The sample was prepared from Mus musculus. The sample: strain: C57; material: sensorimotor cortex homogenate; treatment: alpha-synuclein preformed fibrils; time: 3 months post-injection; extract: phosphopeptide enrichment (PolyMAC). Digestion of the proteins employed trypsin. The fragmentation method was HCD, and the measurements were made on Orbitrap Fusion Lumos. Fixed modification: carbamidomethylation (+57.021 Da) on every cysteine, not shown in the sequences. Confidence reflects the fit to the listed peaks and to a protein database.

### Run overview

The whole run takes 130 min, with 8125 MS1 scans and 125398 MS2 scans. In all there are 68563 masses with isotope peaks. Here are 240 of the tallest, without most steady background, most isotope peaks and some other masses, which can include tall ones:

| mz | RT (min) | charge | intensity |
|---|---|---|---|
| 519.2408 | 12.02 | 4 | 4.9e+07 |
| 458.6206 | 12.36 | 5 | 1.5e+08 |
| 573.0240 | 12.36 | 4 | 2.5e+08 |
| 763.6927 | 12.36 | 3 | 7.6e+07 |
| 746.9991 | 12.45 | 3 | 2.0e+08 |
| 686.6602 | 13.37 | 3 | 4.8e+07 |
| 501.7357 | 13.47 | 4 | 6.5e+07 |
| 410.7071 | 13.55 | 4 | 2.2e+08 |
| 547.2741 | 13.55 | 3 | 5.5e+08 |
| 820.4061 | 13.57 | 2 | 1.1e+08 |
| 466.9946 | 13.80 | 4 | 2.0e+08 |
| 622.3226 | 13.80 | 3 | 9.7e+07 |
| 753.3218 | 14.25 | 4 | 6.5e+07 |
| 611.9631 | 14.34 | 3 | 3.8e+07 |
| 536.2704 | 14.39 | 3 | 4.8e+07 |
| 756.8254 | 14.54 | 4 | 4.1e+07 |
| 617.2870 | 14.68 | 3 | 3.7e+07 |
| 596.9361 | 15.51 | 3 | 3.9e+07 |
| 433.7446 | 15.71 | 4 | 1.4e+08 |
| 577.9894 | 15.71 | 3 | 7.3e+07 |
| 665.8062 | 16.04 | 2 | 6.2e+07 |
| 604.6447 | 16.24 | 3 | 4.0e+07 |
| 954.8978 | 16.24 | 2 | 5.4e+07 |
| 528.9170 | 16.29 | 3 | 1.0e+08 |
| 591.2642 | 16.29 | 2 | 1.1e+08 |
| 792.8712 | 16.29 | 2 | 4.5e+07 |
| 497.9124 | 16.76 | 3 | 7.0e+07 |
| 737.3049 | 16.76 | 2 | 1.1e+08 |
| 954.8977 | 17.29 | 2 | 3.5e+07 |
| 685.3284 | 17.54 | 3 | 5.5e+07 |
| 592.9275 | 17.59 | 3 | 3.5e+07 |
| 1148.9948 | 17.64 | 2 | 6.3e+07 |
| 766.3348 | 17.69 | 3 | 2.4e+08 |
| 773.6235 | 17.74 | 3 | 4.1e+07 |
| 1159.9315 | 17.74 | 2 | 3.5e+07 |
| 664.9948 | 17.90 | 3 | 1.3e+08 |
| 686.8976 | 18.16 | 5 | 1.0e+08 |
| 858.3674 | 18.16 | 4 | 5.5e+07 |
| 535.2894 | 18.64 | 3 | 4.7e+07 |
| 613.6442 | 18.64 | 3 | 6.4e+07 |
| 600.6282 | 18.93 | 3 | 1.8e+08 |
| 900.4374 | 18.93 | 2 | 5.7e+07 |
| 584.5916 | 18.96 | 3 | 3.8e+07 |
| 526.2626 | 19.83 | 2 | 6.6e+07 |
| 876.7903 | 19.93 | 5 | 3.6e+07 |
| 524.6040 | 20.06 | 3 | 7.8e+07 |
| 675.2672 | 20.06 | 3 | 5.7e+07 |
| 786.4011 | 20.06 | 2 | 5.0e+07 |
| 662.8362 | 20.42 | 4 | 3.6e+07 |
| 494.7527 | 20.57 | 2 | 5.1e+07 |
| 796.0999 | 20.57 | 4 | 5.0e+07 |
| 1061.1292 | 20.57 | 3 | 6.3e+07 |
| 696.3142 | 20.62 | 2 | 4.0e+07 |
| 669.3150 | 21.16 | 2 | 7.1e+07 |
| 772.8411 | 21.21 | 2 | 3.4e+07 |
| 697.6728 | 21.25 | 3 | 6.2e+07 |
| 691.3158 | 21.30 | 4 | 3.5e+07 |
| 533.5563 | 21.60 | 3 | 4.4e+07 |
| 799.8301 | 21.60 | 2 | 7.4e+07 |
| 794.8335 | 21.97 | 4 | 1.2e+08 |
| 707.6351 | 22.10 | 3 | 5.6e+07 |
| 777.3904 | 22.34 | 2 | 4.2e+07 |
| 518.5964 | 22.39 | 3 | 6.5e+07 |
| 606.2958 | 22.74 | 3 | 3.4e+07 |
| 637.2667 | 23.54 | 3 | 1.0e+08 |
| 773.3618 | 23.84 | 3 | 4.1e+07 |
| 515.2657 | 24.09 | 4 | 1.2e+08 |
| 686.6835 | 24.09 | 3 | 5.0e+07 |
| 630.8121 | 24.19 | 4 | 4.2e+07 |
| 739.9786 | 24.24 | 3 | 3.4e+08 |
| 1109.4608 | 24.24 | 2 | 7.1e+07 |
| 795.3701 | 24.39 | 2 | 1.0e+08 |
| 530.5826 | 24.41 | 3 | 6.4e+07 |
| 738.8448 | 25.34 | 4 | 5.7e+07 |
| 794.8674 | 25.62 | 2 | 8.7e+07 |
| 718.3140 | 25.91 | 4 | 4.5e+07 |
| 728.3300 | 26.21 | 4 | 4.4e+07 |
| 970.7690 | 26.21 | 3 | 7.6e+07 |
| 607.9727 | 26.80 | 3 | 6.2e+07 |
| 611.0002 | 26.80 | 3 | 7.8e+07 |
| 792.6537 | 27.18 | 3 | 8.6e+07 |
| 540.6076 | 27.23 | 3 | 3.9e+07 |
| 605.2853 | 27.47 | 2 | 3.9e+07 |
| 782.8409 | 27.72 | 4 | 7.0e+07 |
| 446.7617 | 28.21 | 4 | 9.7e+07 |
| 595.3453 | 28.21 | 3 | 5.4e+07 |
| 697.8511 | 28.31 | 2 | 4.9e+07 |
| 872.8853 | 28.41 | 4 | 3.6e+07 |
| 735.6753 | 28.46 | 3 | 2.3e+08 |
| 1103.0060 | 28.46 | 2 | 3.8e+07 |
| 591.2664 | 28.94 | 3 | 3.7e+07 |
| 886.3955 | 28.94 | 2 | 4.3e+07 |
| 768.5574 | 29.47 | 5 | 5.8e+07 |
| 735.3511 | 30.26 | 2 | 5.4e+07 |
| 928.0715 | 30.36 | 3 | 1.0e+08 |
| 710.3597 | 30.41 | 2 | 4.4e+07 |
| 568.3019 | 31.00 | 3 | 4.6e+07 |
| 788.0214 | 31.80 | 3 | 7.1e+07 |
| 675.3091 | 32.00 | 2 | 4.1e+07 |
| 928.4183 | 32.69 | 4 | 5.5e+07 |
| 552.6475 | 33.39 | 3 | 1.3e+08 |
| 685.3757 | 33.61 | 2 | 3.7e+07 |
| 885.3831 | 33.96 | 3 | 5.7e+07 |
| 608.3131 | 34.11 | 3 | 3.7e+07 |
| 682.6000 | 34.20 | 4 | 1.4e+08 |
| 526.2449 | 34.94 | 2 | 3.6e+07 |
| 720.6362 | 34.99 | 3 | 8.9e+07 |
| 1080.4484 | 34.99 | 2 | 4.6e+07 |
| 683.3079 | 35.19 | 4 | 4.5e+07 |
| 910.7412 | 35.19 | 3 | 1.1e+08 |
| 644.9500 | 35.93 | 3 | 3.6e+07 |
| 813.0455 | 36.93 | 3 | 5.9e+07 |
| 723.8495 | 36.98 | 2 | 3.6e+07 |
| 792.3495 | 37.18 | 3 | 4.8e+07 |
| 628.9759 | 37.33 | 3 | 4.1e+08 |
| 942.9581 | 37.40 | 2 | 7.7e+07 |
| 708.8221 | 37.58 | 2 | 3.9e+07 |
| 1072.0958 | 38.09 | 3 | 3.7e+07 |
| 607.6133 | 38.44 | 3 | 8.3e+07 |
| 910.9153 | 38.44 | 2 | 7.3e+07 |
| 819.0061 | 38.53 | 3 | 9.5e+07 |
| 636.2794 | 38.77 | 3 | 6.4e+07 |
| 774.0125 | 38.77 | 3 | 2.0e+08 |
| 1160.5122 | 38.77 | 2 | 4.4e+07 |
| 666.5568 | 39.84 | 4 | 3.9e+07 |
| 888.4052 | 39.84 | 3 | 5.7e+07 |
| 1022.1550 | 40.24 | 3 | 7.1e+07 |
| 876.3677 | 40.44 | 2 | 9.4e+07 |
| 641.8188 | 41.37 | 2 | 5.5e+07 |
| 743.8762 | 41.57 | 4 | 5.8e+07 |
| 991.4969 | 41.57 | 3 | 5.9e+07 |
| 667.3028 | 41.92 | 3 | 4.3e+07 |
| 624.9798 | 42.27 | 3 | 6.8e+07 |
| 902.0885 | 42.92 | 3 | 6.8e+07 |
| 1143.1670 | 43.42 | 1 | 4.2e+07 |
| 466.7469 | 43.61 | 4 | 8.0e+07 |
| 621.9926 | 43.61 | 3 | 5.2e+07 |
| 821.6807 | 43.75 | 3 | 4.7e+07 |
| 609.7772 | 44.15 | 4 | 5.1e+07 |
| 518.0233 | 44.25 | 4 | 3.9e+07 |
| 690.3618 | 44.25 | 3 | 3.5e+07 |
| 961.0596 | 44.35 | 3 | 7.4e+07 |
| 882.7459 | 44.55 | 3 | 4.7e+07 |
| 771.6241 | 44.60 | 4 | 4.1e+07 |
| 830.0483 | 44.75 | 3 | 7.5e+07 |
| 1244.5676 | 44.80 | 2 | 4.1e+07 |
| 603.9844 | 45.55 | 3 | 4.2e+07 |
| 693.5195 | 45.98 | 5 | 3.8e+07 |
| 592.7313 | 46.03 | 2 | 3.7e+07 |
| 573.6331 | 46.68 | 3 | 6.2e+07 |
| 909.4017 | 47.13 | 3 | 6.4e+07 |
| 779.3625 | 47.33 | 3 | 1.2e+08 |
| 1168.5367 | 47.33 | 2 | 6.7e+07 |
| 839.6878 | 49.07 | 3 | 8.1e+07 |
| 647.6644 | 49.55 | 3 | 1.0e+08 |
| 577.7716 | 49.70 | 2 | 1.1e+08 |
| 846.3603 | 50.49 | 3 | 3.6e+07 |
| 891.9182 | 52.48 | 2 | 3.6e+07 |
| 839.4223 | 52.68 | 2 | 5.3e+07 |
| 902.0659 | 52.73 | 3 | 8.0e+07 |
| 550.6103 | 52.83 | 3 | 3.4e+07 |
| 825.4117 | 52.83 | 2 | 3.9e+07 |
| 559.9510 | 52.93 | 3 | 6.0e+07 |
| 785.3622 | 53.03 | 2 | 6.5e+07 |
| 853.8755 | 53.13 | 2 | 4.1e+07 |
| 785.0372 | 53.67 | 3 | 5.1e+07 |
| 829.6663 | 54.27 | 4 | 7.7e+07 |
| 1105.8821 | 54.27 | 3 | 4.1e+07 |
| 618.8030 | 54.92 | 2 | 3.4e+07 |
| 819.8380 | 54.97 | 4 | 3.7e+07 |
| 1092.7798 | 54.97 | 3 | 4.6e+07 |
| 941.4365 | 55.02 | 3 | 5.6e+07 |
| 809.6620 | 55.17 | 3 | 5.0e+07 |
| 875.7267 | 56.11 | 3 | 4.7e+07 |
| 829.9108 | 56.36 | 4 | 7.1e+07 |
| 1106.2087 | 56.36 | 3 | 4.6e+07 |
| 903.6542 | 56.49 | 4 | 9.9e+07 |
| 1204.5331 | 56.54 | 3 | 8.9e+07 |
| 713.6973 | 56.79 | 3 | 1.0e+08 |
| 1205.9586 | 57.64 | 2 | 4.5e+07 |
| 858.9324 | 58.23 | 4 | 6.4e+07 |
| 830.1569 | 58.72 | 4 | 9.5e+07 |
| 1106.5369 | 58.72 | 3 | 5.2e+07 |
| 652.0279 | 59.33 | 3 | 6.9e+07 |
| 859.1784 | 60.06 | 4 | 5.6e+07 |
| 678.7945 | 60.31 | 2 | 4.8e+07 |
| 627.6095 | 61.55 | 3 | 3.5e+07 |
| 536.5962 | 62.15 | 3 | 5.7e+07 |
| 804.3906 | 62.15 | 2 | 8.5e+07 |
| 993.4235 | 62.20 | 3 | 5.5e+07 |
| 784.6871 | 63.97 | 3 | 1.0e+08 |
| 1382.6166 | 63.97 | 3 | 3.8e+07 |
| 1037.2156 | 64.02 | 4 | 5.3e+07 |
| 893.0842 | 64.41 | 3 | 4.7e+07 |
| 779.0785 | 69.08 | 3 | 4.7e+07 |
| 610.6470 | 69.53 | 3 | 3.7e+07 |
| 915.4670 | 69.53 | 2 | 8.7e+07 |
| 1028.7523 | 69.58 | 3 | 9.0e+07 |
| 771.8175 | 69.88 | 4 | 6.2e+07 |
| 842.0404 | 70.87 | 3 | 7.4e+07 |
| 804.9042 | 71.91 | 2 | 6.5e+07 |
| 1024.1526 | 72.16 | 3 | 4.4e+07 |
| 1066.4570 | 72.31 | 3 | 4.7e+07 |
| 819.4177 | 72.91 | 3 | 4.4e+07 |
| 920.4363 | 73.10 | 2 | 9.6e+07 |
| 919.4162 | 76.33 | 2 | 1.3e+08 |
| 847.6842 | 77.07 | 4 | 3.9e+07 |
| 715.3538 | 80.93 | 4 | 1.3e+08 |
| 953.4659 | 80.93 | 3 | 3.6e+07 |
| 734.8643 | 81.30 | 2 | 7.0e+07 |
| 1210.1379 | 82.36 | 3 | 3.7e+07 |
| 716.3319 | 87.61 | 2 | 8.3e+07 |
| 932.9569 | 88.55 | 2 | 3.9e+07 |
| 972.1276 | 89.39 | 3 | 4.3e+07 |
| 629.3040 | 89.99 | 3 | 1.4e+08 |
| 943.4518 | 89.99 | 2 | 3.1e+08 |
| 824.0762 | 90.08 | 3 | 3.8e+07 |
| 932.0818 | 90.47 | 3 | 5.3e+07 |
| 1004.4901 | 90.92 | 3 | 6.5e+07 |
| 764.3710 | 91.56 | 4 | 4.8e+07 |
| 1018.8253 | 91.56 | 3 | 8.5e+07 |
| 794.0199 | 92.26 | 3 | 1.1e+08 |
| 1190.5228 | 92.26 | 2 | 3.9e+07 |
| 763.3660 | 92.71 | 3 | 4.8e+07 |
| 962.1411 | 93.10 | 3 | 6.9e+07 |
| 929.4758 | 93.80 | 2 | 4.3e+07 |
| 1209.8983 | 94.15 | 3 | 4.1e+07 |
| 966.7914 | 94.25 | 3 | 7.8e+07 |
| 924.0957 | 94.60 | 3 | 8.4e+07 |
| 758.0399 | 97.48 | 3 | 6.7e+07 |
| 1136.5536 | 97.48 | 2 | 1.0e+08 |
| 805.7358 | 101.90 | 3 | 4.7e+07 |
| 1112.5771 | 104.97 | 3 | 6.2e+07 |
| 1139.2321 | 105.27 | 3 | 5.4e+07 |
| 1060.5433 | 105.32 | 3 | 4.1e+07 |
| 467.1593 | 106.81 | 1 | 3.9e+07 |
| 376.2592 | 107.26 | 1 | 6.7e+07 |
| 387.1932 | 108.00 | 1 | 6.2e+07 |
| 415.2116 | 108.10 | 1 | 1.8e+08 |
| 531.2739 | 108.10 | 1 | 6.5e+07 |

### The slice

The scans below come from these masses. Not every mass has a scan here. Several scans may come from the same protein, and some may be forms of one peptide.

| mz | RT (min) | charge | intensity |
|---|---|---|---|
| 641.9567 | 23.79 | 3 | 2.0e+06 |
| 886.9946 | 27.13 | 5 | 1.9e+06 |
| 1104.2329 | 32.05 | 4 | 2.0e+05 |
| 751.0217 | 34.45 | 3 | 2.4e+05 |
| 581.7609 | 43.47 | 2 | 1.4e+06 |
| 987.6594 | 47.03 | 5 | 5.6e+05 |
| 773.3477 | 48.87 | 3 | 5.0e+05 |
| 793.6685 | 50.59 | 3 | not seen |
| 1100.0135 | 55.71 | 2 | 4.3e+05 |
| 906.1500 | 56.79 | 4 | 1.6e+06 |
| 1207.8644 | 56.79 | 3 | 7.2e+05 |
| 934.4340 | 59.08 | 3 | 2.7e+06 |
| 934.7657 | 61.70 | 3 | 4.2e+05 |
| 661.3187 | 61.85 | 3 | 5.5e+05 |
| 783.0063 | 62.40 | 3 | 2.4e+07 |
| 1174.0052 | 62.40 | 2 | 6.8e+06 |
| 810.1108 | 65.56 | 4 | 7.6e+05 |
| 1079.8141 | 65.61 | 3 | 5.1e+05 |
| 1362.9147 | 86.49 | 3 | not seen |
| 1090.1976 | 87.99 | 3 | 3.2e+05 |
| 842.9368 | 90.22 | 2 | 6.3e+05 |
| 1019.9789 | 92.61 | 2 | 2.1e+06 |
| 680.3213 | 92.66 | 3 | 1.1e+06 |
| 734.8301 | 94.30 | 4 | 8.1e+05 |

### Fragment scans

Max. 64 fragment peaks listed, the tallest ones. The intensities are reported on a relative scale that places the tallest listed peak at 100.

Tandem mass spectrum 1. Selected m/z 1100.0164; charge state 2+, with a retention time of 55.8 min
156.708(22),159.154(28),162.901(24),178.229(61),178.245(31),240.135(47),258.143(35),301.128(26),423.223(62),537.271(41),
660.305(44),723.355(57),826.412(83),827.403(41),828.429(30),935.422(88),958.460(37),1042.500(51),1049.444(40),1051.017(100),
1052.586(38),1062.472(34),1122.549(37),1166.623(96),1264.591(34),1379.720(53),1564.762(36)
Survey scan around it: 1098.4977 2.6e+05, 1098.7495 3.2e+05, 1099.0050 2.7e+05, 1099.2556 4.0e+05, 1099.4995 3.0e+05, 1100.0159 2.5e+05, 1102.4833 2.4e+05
Top hit: TKENRQS[Phospho]IINPDWNFEK
Confidence: 0.45
Close rivals: T[Phospho]KENRQSIINPDWNFEK - 0.40
Protein: Vesicle-fusing ATPase (Nsf, P46460)
Peak assignments (best match): 423.22 y3+; 537.27 y4+; 723.36 y5+; 935.42 y7+; 1264.59 b10+; 258.14 y2-H2O+; 826.41 b7-H3PO4+; 1052.59 b9-H3PO4+; 1166.62 b10-H3PO4+; 1564.76 b13-H3PO4+; 1051.02 precursor-H3PO4++; 301.13 int. WN

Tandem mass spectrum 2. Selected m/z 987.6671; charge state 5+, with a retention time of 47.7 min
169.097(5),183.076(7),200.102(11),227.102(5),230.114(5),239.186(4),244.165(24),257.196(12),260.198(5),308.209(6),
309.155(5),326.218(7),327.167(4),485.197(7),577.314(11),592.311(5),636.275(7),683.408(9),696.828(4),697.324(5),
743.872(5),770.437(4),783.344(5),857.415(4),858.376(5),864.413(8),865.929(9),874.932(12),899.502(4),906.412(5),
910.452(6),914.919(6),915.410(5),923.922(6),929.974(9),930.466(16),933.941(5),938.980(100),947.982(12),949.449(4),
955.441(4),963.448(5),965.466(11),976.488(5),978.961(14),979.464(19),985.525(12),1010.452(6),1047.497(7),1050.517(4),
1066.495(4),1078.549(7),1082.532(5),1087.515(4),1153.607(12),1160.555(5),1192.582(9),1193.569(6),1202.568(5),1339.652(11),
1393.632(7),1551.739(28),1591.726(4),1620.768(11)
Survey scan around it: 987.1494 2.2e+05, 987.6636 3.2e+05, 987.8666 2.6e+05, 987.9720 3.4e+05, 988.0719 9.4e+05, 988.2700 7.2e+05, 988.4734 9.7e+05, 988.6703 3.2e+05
Top hit: unknown

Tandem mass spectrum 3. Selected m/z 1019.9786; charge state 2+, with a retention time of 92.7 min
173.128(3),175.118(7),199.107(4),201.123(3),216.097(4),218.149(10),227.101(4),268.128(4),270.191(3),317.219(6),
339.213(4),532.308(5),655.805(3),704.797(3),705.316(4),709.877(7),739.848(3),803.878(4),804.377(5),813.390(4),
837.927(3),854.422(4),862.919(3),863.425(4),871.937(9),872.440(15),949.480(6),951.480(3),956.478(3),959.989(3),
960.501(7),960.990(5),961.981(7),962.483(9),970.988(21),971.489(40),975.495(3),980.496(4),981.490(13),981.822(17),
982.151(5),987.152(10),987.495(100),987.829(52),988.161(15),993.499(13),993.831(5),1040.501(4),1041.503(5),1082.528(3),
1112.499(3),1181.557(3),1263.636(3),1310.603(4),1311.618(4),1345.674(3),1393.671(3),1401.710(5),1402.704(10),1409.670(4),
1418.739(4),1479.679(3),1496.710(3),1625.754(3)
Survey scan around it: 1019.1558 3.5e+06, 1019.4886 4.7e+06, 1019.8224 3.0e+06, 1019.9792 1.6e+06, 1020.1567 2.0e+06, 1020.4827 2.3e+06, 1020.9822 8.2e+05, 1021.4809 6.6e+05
Top hit: TPS[Phospho]EAERWLEEVSQVAK
Confidence: 0.95
Protein: Numb-like protein (Numbl, O08919)
Peak assignments: 218.15 y2+; 317.22 y3+; 532.31 y5+; 199.11 b2+; 704.80 b11++; 201.12 y2-NH3+; 872.44 y8-NH3+; 871.94 y15-H3PO4++; 268.13 b3-H3PO4+; 1181.56 b10-H3PO4+; 1310.60 b11-H3PO4+; 655.81 b11-H3PO4++; 1409.67 b12-H3PO4+; 1496.71 b13-H3PO4+; 970.99 precursor-H3PO4++; 971.49 precursor-H3PO4++ isotope; 1311.62 b11-H3PO4+ isotope

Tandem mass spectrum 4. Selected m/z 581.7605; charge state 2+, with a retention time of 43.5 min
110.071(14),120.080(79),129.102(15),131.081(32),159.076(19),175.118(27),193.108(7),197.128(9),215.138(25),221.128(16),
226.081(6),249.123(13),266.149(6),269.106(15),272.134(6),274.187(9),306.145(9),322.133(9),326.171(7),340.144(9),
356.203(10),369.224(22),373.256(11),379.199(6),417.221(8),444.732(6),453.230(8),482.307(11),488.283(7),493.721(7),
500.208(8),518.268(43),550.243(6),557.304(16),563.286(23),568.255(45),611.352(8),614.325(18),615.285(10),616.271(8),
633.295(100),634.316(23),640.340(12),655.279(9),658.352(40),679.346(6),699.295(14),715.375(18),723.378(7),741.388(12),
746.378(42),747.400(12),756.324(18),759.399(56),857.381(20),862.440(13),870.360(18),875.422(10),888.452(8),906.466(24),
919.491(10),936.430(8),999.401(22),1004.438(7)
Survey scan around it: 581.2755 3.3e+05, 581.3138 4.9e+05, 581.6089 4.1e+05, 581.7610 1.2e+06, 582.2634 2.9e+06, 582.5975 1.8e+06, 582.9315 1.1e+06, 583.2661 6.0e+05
Top hit: SAFTTS[Phospho]DVVR
Confidence: 0.99
Protein: Metabotropic glutamate receptor 1 (Grm1, P97772)
Peak assignments: 175.12 y1+; 274.19 y2+; 373.26 y3+; 488.28 y4+; 655.28 y5+; 756.32 y6+; 857.38 y7+; 1004.44 y8+; 159.08 b2+; 306.15 b3+; 557.30 y5-H3PO4+; 658.35 y6-H3PO4+; 759.40 y7-H3PO4+; 906.47 y8-H3PO4+; 493.72 y8-H2O++; 131.08 a2+; 120.08 F immonium
Probable co-eluting peptide: HMALDMGNEIDTQNR (3+), giving 269.11 b2+; 340.14 b3+; 417.22 y3+; 453.23 b4+; 518.27 y4+; 568.26 b5+; 633.30 y5+; 699.30 b6+; 746.38 y6+; 870.36 b8+; 875.42 y7+; 999.40 b9+

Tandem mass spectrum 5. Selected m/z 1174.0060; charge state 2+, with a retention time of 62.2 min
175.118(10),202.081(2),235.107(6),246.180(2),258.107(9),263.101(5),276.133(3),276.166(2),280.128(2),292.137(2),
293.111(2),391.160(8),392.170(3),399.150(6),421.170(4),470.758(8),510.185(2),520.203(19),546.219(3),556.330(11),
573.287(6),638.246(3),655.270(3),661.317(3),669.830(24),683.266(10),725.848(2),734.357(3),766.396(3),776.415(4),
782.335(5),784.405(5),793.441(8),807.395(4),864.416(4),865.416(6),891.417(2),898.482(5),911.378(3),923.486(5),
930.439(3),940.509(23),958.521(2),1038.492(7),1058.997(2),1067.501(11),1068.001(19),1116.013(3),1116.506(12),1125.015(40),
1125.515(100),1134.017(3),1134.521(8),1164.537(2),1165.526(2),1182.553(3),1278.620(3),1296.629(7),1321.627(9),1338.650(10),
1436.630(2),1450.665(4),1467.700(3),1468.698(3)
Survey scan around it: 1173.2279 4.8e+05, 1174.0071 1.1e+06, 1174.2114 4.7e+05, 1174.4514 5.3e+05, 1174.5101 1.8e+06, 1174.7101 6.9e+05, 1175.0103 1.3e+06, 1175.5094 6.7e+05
Top hit: DFQEYVEPGEDFPAS[Phospho]PQRR
Confidence: 0.99
Protein: Cytoplasmic dynein 1 light intermediate chain 1 (Dync1li1, Q8R1Q8)
Peak assignments: 175.12 y1+; 556.33 y4+; 891.42 y7+; 1038.49 y8+; 1436.63 y12+; 263.10 b2+; 391.16 b3+; 520.20 b4+; 683.27 b5+; 782.34 b6+; 911.38 b7+; 793.44 y7-H3PO4+; 940.51 y8-H3PO4+; 1338.65 y12-H3PO4+; 669.83 y12-H3PO4++; 1467.70 y13-H3PO4+; 734.36 y13-H3PO4++; 865.42 y15-H3PO4++; 1067.50 y18-H3PO4++; 235.11 a2+; 655.27 a5+; 1125.02 precursor-H3PO4++; 258.11 int. QE; 276.13 int. FQ; 293.11 int. EY; 399.15 int. PGED; 421.17 int. QEY; 546.22 int. PGEDF; 1068.00 y18-H3PO4++ isotope; 1125.52 precursor-H3PO4++ isotope; 1468.70 y13-H3PO4+ isotope

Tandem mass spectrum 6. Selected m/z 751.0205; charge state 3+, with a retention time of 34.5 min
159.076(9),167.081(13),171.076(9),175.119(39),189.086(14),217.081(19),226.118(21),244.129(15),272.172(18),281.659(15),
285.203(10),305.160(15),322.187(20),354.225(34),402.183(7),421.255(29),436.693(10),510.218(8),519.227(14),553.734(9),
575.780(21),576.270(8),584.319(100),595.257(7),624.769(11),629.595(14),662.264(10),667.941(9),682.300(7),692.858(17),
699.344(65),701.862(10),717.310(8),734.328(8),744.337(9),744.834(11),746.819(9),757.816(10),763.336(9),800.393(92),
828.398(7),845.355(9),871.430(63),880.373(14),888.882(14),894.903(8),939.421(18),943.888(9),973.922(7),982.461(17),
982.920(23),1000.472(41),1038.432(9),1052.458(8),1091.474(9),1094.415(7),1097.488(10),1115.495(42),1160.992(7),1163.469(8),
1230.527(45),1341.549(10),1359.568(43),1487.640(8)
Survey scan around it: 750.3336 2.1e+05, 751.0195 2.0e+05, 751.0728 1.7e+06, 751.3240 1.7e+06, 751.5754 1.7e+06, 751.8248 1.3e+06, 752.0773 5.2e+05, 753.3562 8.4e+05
Top hit: no confident match

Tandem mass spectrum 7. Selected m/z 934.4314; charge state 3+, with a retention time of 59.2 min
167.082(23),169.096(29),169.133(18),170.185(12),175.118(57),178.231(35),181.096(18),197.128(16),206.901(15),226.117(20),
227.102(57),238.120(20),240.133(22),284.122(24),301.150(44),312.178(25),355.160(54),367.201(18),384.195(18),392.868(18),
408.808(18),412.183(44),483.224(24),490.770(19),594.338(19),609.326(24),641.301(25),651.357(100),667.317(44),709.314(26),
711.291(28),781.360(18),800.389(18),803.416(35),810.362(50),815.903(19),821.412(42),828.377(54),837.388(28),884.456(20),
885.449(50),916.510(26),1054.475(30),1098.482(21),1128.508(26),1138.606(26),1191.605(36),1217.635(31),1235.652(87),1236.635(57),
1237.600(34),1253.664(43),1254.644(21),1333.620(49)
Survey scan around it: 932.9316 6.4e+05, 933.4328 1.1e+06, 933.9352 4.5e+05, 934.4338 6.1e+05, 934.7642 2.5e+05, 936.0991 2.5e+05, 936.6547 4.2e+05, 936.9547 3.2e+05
Top hit: VPAEGSEGTPEGQAGTPGFLTS[Phospho]PELHR
Confidence: 0.85
Close rivals: VPAEGSEGTPEGQAGTPGFLT[Phospho]SPELHR - 0.05
Protein: Ectopic P granules protein 5 homolog (Epg5, Q80TA9)
Peak assignments (best match): 175.12 y1+; 312.18 y2+; 651.36 y5+; 1333.62 y11+; 667.32 y11++; 197.13 b2+; 828.38 b9+; 1054.48 b11+; 1138.61 y10-H3PO4+; 1235.65 y11-H3PO4+; 837.39 y15-NH3++; 709.31 b8-H2O+; 810.36 b9-H2O+; 169.13 a2+; 284.12 int. PEG; 355.16 int. PAEG; 412.18 int. PEGQ

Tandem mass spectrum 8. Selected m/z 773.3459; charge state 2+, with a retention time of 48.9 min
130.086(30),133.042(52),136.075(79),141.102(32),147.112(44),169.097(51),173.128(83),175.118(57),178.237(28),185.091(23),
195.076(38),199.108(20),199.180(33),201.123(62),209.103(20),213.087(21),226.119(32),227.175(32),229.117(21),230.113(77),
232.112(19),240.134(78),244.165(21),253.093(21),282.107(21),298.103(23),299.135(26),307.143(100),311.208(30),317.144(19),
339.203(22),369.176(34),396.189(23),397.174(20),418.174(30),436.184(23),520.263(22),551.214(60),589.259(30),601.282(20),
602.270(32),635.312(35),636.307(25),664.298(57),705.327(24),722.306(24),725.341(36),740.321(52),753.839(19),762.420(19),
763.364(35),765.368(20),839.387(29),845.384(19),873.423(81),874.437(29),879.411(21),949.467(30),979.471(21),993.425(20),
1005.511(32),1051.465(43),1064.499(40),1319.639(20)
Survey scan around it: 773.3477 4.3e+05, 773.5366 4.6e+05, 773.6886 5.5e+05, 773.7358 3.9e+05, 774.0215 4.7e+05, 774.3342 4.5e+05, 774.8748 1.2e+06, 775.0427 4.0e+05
Top hit: LLTS[Phospho]PDVSYDEAR
Confidence: 0.80
Close rivals: LLT[Phospho]SPDVSYDEAR - 0.10
Protein: Spectrin beta chain (Sptb, Q3UGX2)
Peak assignments (best match): 175.12 y1+; 740.32 y6+; 839.39 y7+; 1051.47 y9+; 227.18 b2+; 722.31 y6-H2O+; 199.18 a2+; 136.08 Y immonium

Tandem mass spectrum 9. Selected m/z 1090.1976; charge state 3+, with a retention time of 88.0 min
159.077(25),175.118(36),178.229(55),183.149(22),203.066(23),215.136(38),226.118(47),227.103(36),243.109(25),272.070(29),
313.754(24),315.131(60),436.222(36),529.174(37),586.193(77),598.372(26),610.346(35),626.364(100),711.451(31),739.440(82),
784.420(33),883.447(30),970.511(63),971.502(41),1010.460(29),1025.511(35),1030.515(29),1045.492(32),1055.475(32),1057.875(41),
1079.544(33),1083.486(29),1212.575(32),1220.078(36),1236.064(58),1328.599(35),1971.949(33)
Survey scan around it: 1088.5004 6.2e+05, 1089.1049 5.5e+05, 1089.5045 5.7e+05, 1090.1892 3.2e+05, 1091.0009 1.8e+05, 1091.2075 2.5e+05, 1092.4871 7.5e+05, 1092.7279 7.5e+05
Top hit: RELAGVLPQVHGS[Phospho]WESLNEDWSAPPASVR isolated at M+1
Confidence: 0.35
Close rivals: RELAGVLPQVHGSWES[Phospho]LNEDWSAPPASVR isolated at M+1 - 0.25; anything else - 0.40
Protein: CDC42 effector protein 1 (Cdc42ep1, A0A0R4J0S1), if the peptide is right
Peak assignments (best match): 175.12 y1+; 784.42 y8+; 970.51 y9+; 1328.60 y12+; 626.36 b6+; 739.44 b7+; 1083.49 b19-NH3++; 711.45 a7+

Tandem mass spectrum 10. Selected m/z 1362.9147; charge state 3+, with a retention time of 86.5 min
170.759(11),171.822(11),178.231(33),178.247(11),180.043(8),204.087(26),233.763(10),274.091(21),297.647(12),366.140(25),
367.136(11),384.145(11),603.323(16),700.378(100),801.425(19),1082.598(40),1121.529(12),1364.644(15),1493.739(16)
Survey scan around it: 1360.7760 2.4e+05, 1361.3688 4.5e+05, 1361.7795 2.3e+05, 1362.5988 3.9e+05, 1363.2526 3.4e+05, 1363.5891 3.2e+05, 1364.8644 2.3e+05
Top hit: EGNTEEDDLEEEEDLPAASKLT[Phospho]PEDS[Phospho]PALTPPSPFR isolated at M+1
Confidence: 0.30
Close rivals: EGNTEEDDLEEEEDLPAAS[Phospho]KLTPEDS[Phospho]PALTPPSPFR isolated at M+1 - 0.10; EGNT[Phospho]EEDDLEEEEDLPAASKLTPEDS[Phospho]PALTPPSPFR isolated at M+1 - 0.05; anything else - 0.55
Protein: Metabotropic glutamate receptor 1 (Grm1, P97772), if the peptide is right
Peak assignments (best match): 603.32 y5+; 700.38 y6+; 801.43 y7+; 1082.60 y10+

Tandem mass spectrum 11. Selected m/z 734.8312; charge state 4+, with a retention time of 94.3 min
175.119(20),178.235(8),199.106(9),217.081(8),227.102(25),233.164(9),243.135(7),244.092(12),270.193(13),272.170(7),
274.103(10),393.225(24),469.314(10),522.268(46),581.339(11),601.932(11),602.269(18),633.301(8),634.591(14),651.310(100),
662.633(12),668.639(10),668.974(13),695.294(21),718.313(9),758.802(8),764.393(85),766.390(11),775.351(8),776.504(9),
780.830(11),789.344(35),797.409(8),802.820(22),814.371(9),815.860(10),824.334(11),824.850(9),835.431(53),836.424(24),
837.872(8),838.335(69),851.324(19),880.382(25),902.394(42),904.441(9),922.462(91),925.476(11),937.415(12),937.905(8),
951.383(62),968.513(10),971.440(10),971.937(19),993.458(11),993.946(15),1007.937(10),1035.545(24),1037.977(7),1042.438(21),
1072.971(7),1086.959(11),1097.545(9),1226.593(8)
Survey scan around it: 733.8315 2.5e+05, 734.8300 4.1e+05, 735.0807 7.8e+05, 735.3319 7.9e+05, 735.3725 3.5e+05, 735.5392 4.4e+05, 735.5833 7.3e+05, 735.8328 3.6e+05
Top hit: no confident match

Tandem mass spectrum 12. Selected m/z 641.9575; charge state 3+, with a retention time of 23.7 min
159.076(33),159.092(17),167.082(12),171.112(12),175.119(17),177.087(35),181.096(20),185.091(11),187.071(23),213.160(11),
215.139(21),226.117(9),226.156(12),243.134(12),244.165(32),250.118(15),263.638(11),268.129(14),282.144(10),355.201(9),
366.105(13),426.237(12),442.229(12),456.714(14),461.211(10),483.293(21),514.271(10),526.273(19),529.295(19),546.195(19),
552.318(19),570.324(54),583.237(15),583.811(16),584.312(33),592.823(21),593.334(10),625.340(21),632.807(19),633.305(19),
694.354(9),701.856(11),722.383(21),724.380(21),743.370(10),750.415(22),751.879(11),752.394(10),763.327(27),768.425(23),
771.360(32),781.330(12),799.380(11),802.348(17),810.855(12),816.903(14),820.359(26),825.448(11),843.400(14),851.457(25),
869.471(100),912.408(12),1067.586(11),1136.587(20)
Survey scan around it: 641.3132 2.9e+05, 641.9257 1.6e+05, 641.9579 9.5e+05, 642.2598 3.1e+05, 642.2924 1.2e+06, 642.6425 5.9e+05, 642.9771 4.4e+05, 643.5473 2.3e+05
Top hit: KPASVSPTTPTS[Phospho]PTEGEAS
Confidence: 0.80
Close rivals: KPASVSPTTPTSPT[Phospho]EGEAS - 0.05; anything else - 0.15
Protein: Cytoplasmic dynein 1 light intermediate chain 1 (Dync1li1, Q8R1Q8)
Peak assignments (best match): 177.09 y2+; 226.16 b2+; 483.29 b5+; 570.32 b6+; 768.43 b8+; 869.47 b9+; 159.08 y2-H2O+; 552.32 b6-H2O+; 750.42 b8-H2O+; 851.46 b9-H2O+; 426.24 b9-H2O++; 1136.59 b12-H3PO4+; 355.20 int. PASV; 366.11 int. PTS[Phospho]; 442.23 int. PASVS

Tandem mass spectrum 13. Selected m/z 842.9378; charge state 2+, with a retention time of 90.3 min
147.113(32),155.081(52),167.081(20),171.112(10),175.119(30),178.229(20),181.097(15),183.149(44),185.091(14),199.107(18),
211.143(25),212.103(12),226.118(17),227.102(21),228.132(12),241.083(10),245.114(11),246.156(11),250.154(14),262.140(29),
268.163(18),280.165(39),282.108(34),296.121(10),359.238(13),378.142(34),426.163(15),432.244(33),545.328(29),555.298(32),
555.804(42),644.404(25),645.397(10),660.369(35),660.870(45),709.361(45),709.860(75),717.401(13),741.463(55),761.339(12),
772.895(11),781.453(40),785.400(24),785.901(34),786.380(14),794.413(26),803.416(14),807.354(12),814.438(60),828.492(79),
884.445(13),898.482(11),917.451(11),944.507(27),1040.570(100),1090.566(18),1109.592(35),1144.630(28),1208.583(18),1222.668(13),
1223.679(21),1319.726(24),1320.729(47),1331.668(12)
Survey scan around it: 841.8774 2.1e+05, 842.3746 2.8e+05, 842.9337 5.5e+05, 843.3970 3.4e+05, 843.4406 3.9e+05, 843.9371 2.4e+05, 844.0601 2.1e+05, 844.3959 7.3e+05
Top hit: GPLPLS[Phospho]PDSPATLLAR
Confidence: 0.99
Protein: Potassium/sodium hyperpolarization-activated cyclic nucleotide-gated channel 3 (Hcn3, O88705)
Peak assignments: 175.12 y1+; 246.16 y2+; 359.24 y3+; 644.40 y6+; 741.46 y7+; 828.49 y8+; 1040.57 y10+; 709.36 y13++; 814.44 y15++; 155.08 b2+; 268.16 b3+; 1109.59 y11-H3PO4+; 555.30 y11-H3PO4++; 1222.67 y12-H3PO4+; 1319.73 y13-H3PO4+; 660.37 y13-H3PO4++; 250.15 b3-H2O+; 378.14 int. PLS[Phospho]; 555.80 y11-H3PO4++ isotope; 660.87 y13-H3PO4++ isotope; 709.86 y13++ isotope

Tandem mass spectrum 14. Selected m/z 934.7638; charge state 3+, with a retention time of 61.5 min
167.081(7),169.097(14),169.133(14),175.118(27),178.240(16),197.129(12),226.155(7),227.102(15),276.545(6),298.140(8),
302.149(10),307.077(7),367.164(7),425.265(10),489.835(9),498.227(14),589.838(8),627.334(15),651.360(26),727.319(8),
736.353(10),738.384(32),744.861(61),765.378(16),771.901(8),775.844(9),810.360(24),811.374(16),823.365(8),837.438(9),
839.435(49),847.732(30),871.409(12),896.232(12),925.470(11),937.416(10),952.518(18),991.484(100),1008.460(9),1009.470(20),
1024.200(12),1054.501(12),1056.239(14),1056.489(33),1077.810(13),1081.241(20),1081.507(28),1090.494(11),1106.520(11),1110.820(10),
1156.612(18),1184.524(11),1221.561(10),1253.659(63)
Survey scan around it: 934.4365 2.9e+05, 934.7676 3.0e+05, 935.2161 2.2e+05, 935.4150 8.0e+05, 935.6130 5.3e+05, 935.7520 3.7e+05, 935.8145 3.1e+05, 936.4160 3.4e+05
Top hit: VPAEGSEGT[Phospho]PEGQAGTPGFLTSPELHR isolated at M+1
Confidence: 0.50
Close rivals: VPAEGSEGTPEGQAGT[Phospho]PGFLTSPELHR isolated at M+1 - 0.30; VPAEGS[Phospho]EGTPEGQAGTPGFLTSPELHR isolated at M+1 - 0.10
Protein: Ectopic P granules protein 5 homolog (Epg5, Q80TA9)
Peak assignments (best match): 175.12 y1+; 425.27 y3+; 651.36 y5+; 738.38 y6+; 839.44 y7+; 952.52 y8+; 1156.61 y10+; 1253.66 y11+; 627.33 y11++; 197.13 b2+; 727.32 b8+; 810.36 b9-H3PO4+; 169.13 a2+; 298.14 int. PAE; 302.15 int. PGF

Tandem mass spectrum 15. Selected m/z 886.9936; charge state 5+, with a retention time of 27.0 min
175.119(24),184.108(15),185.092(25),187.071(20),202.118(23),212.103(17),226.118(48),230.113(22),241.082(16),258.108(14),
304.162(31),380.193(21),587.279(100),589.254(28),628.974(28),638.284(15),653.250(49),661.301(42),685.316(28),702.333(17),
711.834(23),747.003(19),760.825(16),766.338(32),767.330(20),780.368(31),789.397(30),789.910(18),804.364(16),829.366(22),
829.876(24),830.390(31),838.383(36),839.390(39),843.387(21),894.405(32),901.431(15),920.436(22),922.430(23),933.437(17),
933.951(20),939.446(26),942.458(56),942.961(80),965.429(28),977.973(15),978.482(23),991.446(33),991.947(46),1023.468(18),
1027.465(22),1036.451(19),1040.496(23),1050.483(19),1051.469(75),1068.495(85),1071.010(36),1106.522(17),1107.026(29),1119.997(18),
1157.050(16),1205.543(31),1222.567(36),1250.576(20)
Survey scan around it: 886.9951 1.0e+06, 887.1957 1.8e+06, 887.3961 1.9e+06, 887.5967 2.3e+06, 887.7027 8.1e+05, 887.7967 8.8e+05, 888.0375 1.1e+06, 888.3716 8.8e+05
Top hit: QTPERPTEEPGPQEEEGETAGEAPQVHHAATERTS[Phospho]PGEER
Confidence: 0.75
Close rivals: QTPERPTEEPGPQEEEGETAGEAPQVHHAATERT[Phospho]SPGEER - 0.10; anything else - 0.15
Protein: Spectrin beta chain (Sptb, Q3UGX2)
Peak assignments (best match): 175.12 y1+; 304.16 y2+; 587.28 y5+; 760.83 y13++; 991.45 y17++; 661.30 y17+++; 1120.00 y20++; 747.00 y20+++; 804.36 y22+++; 230.11 b2+; 939.45 b8+; 1068.50 b9+; 1222.57 b11+; 711.83 y13-H3PO4++; 780.37 y14-H3PO4++; 942.46 y17-H3PO4++; 977.97 y18-H3PO4++; 1071.01 y20-H3PO4++; 1106.52 y21-H3PO4++; 1157.05 y22-H3PO4++; 212.10 b2-H2O+; 922.43 b8-NH3+; 1050.48 b9-H2O+; 1051.47 b9-NH3+; 1205.54 b11-NH3+; 202.12 a2+; 1040.50 a9+; 187.07 int. EG; 226.12 int. PQ; 258.11 int. QE; 380.19 int. PGPQ; 942.96 y17-H3PO4++ isotope; 978.48 y18-H3PO4++ isotope; 991.95 y17++ isotope; 1107.03 y21-H3PO4++ isotope

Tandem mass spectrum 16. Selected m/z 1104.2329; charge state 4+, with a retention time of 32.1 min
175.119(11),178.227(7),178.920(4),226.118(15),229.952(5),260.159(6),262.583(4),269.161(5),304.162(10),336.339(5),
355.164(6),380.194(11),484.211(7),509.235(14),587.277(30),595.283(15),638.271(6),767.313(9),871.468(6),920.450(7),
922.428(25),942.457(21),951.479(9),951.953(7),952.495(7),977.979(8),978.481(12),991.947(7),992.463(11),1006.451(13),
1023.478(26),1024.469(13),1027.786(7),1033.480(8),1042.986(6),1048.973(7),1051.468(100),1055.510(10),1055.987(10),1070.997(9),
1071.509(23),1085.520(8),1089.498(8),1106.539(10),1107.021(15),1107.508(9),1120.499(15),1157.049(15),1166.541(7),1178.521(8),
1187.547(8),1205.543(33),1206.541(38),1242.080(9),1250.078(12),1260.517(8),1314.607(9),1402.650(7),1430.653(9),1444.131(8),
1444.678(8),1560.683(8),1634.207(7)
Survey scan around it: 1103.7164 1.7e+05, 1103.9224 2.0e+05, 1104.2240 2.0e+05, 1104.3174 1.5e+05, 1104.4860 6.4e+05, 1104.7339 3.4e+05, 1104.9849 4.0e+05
Top hit: [Gln->pyro-Glu]-QTPERPTEEPGPQEEEGETAGEAPQVHHAATERTS[Phospho]PGEER
Confidence: 0.75
Close rivals: [Gln->pyro-Glu]-QTPERPTEEPGPQEEEGETAGEAPQVHHAATERT[Phospho]SPGEER - 0.10; [Gln->pyro-Glu]-QTPERPTEEPGPQEEEGETAGEAPQVHHAAT[Phospho]ERTSPGEER - 0.05
Protein: Spectrin beta chain (Sptb, Q3UGX2)
Peak assignments (best match): 175.12 y1+; 304.16 y2+; 587.28 y5+; 595.28 b5+; 922.43 b8+; 1051.47 b9+; 1205.54 b11+; 1430.65 b13+; 942.46 y17-H3PO4++; 977.98 y18-H3PO4++; 1157.05 y22-H3PO4++; 1250.08 y24-H3PO4++; 1314.61 y25-H3PO4++; 1023.48 a9+; 1402.65 a13+; 226.12 int. PQ; 355.16 int. PQE; 380.19 int. PGPQ; 509.24 int. PGPQE; 978.48 y18-H3PO4++ isotope; 1206.54 b11+ isotope

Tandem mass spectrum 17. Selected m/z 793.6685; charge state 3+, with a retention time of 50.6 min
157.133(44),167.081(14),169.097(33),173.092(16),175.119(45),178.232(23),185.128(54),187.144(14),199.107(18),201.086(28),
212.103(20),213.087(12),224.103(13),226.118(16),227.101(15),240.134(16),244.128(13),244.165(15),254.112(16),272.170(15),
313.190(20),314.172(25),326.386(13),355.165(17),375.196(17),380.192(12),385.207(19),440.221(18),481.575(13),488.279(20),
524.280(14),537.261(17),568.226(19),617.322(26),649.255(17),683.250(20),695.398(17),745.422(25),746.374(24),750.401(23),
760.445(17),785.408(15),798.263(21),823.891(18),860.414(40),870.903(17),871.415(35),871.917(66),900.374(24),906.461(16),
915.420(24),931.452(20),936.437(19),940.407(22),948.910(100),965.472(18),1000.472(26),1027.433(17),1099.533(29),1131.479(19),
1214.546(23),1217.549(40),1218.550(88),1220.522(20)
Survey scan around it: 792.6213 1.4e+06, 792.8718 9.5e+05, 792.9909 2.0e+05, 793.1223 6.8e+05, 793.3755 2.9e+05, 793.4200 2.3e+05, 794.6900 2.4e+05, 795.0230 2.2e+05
Top hit: ALEAPPEEDDDVS[Phospho]ANEELAER
Confidence: 0.99
Protein: U2 small nuclear ribonucleoprotein auxiliary factor 35 kDa subunit-related protein 2-like (Zrsr2-ps1, Q64707)
Peak assignments: 175.12 y1+; 375.20 y3+; 488.28 y4+; 617.32 y5+; 746.37 y6+; 860.41 y7+; 931.45 y8+; 185.13 b2+; 314.17 b3+; 385.21 b4+; 1000.47 y9-H3PO4+; 1099.53 y10-H3PO4+; 1214.55 y11-H3PO4+; 900.37 y16-H3PO4++; 948.91 y17-H3PO4++; 157.13 a2+; 568.23 int. PPEED; 683.25 int. PPEEDD

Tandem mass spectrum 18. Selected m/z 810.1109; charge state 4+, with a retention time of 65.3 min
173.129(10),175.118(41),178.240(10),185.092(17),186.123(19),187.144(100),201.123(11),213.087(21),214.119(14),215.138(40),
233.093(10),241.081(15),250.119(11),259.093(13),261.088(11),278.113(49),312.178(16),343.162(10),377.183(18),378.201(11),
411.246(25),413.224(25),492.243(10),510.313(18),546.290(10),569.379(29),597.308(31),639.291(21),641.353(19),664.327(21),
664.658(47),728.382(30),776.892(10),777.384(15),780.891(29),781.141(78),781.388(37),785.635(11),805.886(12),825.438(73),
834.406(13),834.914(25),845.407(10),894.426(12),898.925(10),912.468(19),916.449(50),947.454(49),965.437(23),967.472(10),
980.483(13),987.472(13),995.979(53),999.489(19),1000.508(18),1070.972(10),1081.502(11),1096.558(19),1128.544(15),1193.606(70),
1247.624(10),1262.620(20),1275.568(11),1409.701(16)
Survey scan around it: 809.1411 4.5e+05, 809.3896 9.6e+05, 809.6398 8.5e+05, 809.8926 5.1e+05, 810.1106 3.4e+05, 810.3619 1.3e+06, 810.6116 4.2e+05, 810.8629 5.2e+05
Top hit: TLYNVEEEDNTPSTHFS[Phospho]PPSSPSMVVHR
Confidence: 0.95
Protein: Metabotropic glutamate receptor 1 (Grm1, P97772)
Peak assignments: 175.12 y1+; 312.18 y2+; 411.25 y3+; 510.31 y4+; 641.35 y5+; 728.38 y6+; 825.44 y7+; 413.22 y7++; 912.47 y8+; 1096.56 y10+; 1193.61 y11+; 597.31 y11++; 965.44 y17++; 215.14 b2+; 378.20 b3+; 492.24 b4+; 1262.62 y12-H3PO4+; 1409.70 y13-H3PO4+; 916.45 y17-H3PO4++; 1081.50 y20-H3PO4++; 1070.97 b19-H3PO4++; 187.14 a2+; 185.09 int. PS; 186.12 int. NV-CO; 214.12 int. NV; 241.08 int. EE-H2O; 250.12 int. YN-CO; 259.09 int. EE; 278.11 int. YN; 343.16 int. NVE; 377.18 int. YNV

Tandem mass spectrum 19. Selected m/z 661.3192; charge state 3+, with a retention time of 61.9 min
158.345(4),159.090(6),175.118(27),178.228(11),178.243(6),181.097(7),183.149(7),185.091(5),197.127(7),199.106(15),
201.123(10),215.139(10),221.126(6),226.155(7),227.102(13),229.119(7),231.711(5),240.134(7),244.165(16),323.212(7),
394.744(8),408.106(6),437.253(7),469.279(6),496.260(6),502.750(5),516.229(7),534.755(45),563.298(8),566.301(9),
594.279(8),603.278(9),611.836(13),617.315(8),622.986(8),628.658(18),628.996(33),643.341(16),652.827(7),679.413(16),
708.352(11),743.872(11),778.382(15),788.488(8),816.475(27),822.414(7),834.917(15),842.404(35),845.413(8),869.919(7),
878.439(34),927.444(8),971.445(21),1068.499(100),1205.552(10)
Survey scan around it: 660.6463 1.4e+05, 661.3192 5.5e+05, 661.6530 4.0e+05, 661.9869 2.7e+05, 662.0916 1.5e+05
Top hit: KSLS[Phospho]APLHPEFEEVYR
Confidence: 0.98
Protein: Coiled-coil domain-containing protein 92 (Ccdc92, Q8VDN4)
Peak assignments: 175.12 y1+; 437.25 y3+; 566.30 y4+; 842.40 y6+; 971.45 y7+; 1068.50 y8+; 534.76 y8++; 1205.55 y9+; 603.28 y9++; 708.35 y11++; 743.87 y12++; 927.44 y15++; 594.28 y9-H2O++; 778.38 y13-H3PO4++; 834.92 y14-H3PO4++; 878.44 y15-H3PO4++; 199.11 b2-NH3+; 469.28 b5-H3PO4+; 679.41 b7-H3PO4+; 816.48 b8-H3PO4+; 628.66 precursor-H3PO4+++; 201.12 int. SL; 227.10 int. PE; 229.12 int. EV; 629.00 precursor-H3PO4+++ isotope

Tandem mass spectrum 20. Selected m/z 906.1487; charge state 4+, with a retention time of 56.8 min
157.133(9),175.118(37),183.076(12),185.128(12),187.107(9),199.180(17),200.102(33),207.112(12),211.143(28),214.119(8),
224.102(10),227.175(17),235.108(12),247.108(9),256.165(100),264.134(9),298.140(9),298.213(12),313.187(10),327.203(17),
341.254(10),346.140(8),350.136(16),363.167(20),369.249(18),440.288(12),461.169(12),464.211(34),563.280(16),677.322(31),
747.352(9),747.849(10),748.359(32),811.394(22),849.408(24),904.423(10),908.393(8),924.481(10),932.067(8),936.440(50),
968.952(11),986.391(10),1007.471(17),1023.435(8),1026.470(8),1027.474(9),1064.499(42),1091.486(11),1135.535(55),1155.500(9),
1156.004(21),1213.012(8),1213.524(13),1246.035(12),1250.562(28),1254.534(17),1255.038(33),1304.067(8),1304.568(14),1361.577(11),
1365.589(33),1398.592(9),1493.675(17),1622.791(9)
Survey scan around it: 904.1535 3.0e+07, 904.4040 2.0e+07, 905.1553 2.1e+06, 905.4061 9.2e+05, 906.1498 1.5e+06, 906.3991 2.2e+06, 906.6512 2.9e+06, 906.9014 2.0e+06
Top hit: AALLAQYADVT[Phospho]DEEDEADKKDDAGASTANVSSDR
Confidence: 0.95
Protein: Coiled-coil domain-containing protein 43 (Ccdc43, Q9CR29)
Peak assignments: 175.12 y1+; 464.21 y4+; 563.28 y5+; 677.32 y6+; 748.36 y7+; 849.41 y8+; 936.44 y9+; 1007.47 y10+; 1064.50 y11+; 1135.54 y12+; 1250.56 y13+; 1365.59 y14+; 1493.68 y15+; 747.35 y15++; 811.39 y16++; 904.42 y18++; 968.95 y19++; 1026.47 y20++; 1155.50 y22++; 1213.01 y23++; 256.17 b3+; 369.25 b4+; 440.29 b5+; 1254.53 y24-H3PO4++; 1304.07 y25-H3PO4++; 1361.58 y26-H3PO4++; 341.25 a4+; 157.13 int. AL-CO; 185.13 int. AL; 187.11 int. VS; 199.18 int. LL-CO; 200.10 int. AQ; 207.11 int. YA-CO; 214.12 int. NV; 227.18 int. LL; 235.11 int. YA; 298.21 int. ALL; 313.19 int. LAQ; 350.14 int. YAD; 363.17 int. AQY; 747.85 y15++ isotope; 1156.00 y22++ isotope; 1213.52 y23++ isotope; 1255.04 y24-H3PO4++ isotope; 1304.57 y25-H3PO4++ isotope

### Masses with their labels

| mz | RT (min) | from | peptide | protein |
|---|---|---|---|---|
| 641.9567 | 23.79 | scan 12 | KPASVSPTTPTS[Phospho]PTEGEAS (site uncertain) | Dync1li1 |
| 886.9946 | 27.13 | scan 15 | QTPERPTEEPGPQEEEGETAGEAPQVHHAATERTS[Phospho]PGEER (site uncertain) | Sptb |
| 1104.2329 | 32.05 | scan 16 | [Gln->pyro-Glu]-QTPERPTEEPGPQEEEGETAGEAPQVHHAATERTS[Phospho]PGEER (site uncertain) | Sptb |
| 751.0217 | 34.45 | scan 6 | unassigned | - |
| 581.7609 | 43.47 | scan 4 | SAFTTS[Phospho]DVVR | Grm1 |
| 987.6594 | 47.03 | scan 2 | unassigned | - |
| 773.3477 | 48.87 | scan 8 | LLTS[Phospho]PDVSYDEAR (site uncertain) | Sptb |
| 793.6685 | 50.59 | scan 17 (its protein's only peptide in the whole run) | ALEAPPEEDDDVS[Phospho]ANEELAER | Zrsr2-ps1 (rests on one peptide) |
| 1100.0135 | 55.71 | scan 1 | TKENRQS[Phospho]IINPDWNFEK (site uncertain) | Nsf |
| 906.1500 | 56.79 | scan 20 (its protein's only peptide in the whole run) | AALLAQYADVT[Phospho]DEEDEADKKDDAGASTANVSSDR | Ccdc43 (rests on one peptide) |
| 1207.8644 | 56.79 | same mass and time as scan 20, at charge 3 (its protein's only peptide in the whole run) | AALLAQYADVT[Phospho]DEEDEADKKDDAGASTANVSSDR | Ccdc43 (rests on one peptide) |
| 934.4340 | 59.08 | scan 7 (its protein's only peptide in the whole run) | VPAEGSEGTPEGQAGTPGFLTS[Phospho]PELHR (site uncertain) | Epg5 (rests on one peptide) |
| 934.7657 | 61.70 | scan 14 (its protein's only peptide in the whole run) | VPAEGSEGT[Phospho]PEGQAGTPGFLTSPELHR isolated at M+1 (site uncertain) | Epg5 (rests on one peptide) |
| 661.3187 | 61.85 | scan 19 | KSLS[Phospho]APLHPEFEEVYR | Ccdc92 |
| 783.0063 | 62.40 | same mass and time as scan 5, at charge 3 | DFQEYVEPGEDFPAS[Phospho]PQRR | Dync1li1 |
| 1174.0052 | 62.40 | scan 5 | DFQEYVEPGEDFPAS[Phospho]PQRR | Dync1li1 |
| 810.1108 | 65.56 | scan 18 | TLYNVEEEDNTPSTHFS[Phospho]PPSSPSMVVHR | Grm1 |
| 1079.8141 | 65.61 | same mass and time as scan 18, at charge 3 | TLYNVEEEDNTPSTHFS[Phospho]PPSSPSMVVHR | Grm1 |
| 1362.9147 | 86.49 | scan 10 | EGNTEEDDLEEEEDLPAASKLT[Phospho]PEDS[Phospho]PALTPPSPFR isolated at M+1 (only a guess) | Grm1, if the peptide is right |
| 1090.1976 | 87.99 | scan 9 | RELAGVLPQVHGS[Phospho]WESLNEDWSAPPASVR isolated at M+1 (only a guess) | Cdc42ep1, if the peptide is right |
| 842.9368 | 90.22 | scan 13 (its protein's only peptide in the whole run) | GPLPLS[Phospho]PDSPATLLAR | Hcn3 (rests on one peptide) |
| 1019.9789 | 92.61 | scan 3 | TPS[Phospho]EAERWLEEVSQVAK | Numbl |
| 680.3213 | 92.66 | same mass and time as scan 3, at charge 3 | TPS[Phospho]EAERWLEEVSQVAK | Numbl |
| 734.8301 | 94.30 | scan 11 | unassigned | - |

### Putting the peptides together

- Scans 4 and 18: 2 peptides of Metabotropic glutamate receptor 1 (Grm1, P97772). These scans cover residues 848-857 and 953-980 of its 1199 residues. Scan 10 may belong here too.
- Scans 5 and 12: 2 peptides of Cytoplasmic dynein 1 light intermediate chain 1 (Dync1li1, Q8R1Q8). These scans cover residues 193-211 and 505-523 of its 523 residues.
- Scans 8, 15 and 16: 2 peptides of Spectrin beta chain (Sptb, Q3UGX2). These scans cover residues 1294-1306 and 2080-2119 of its 2329 residues.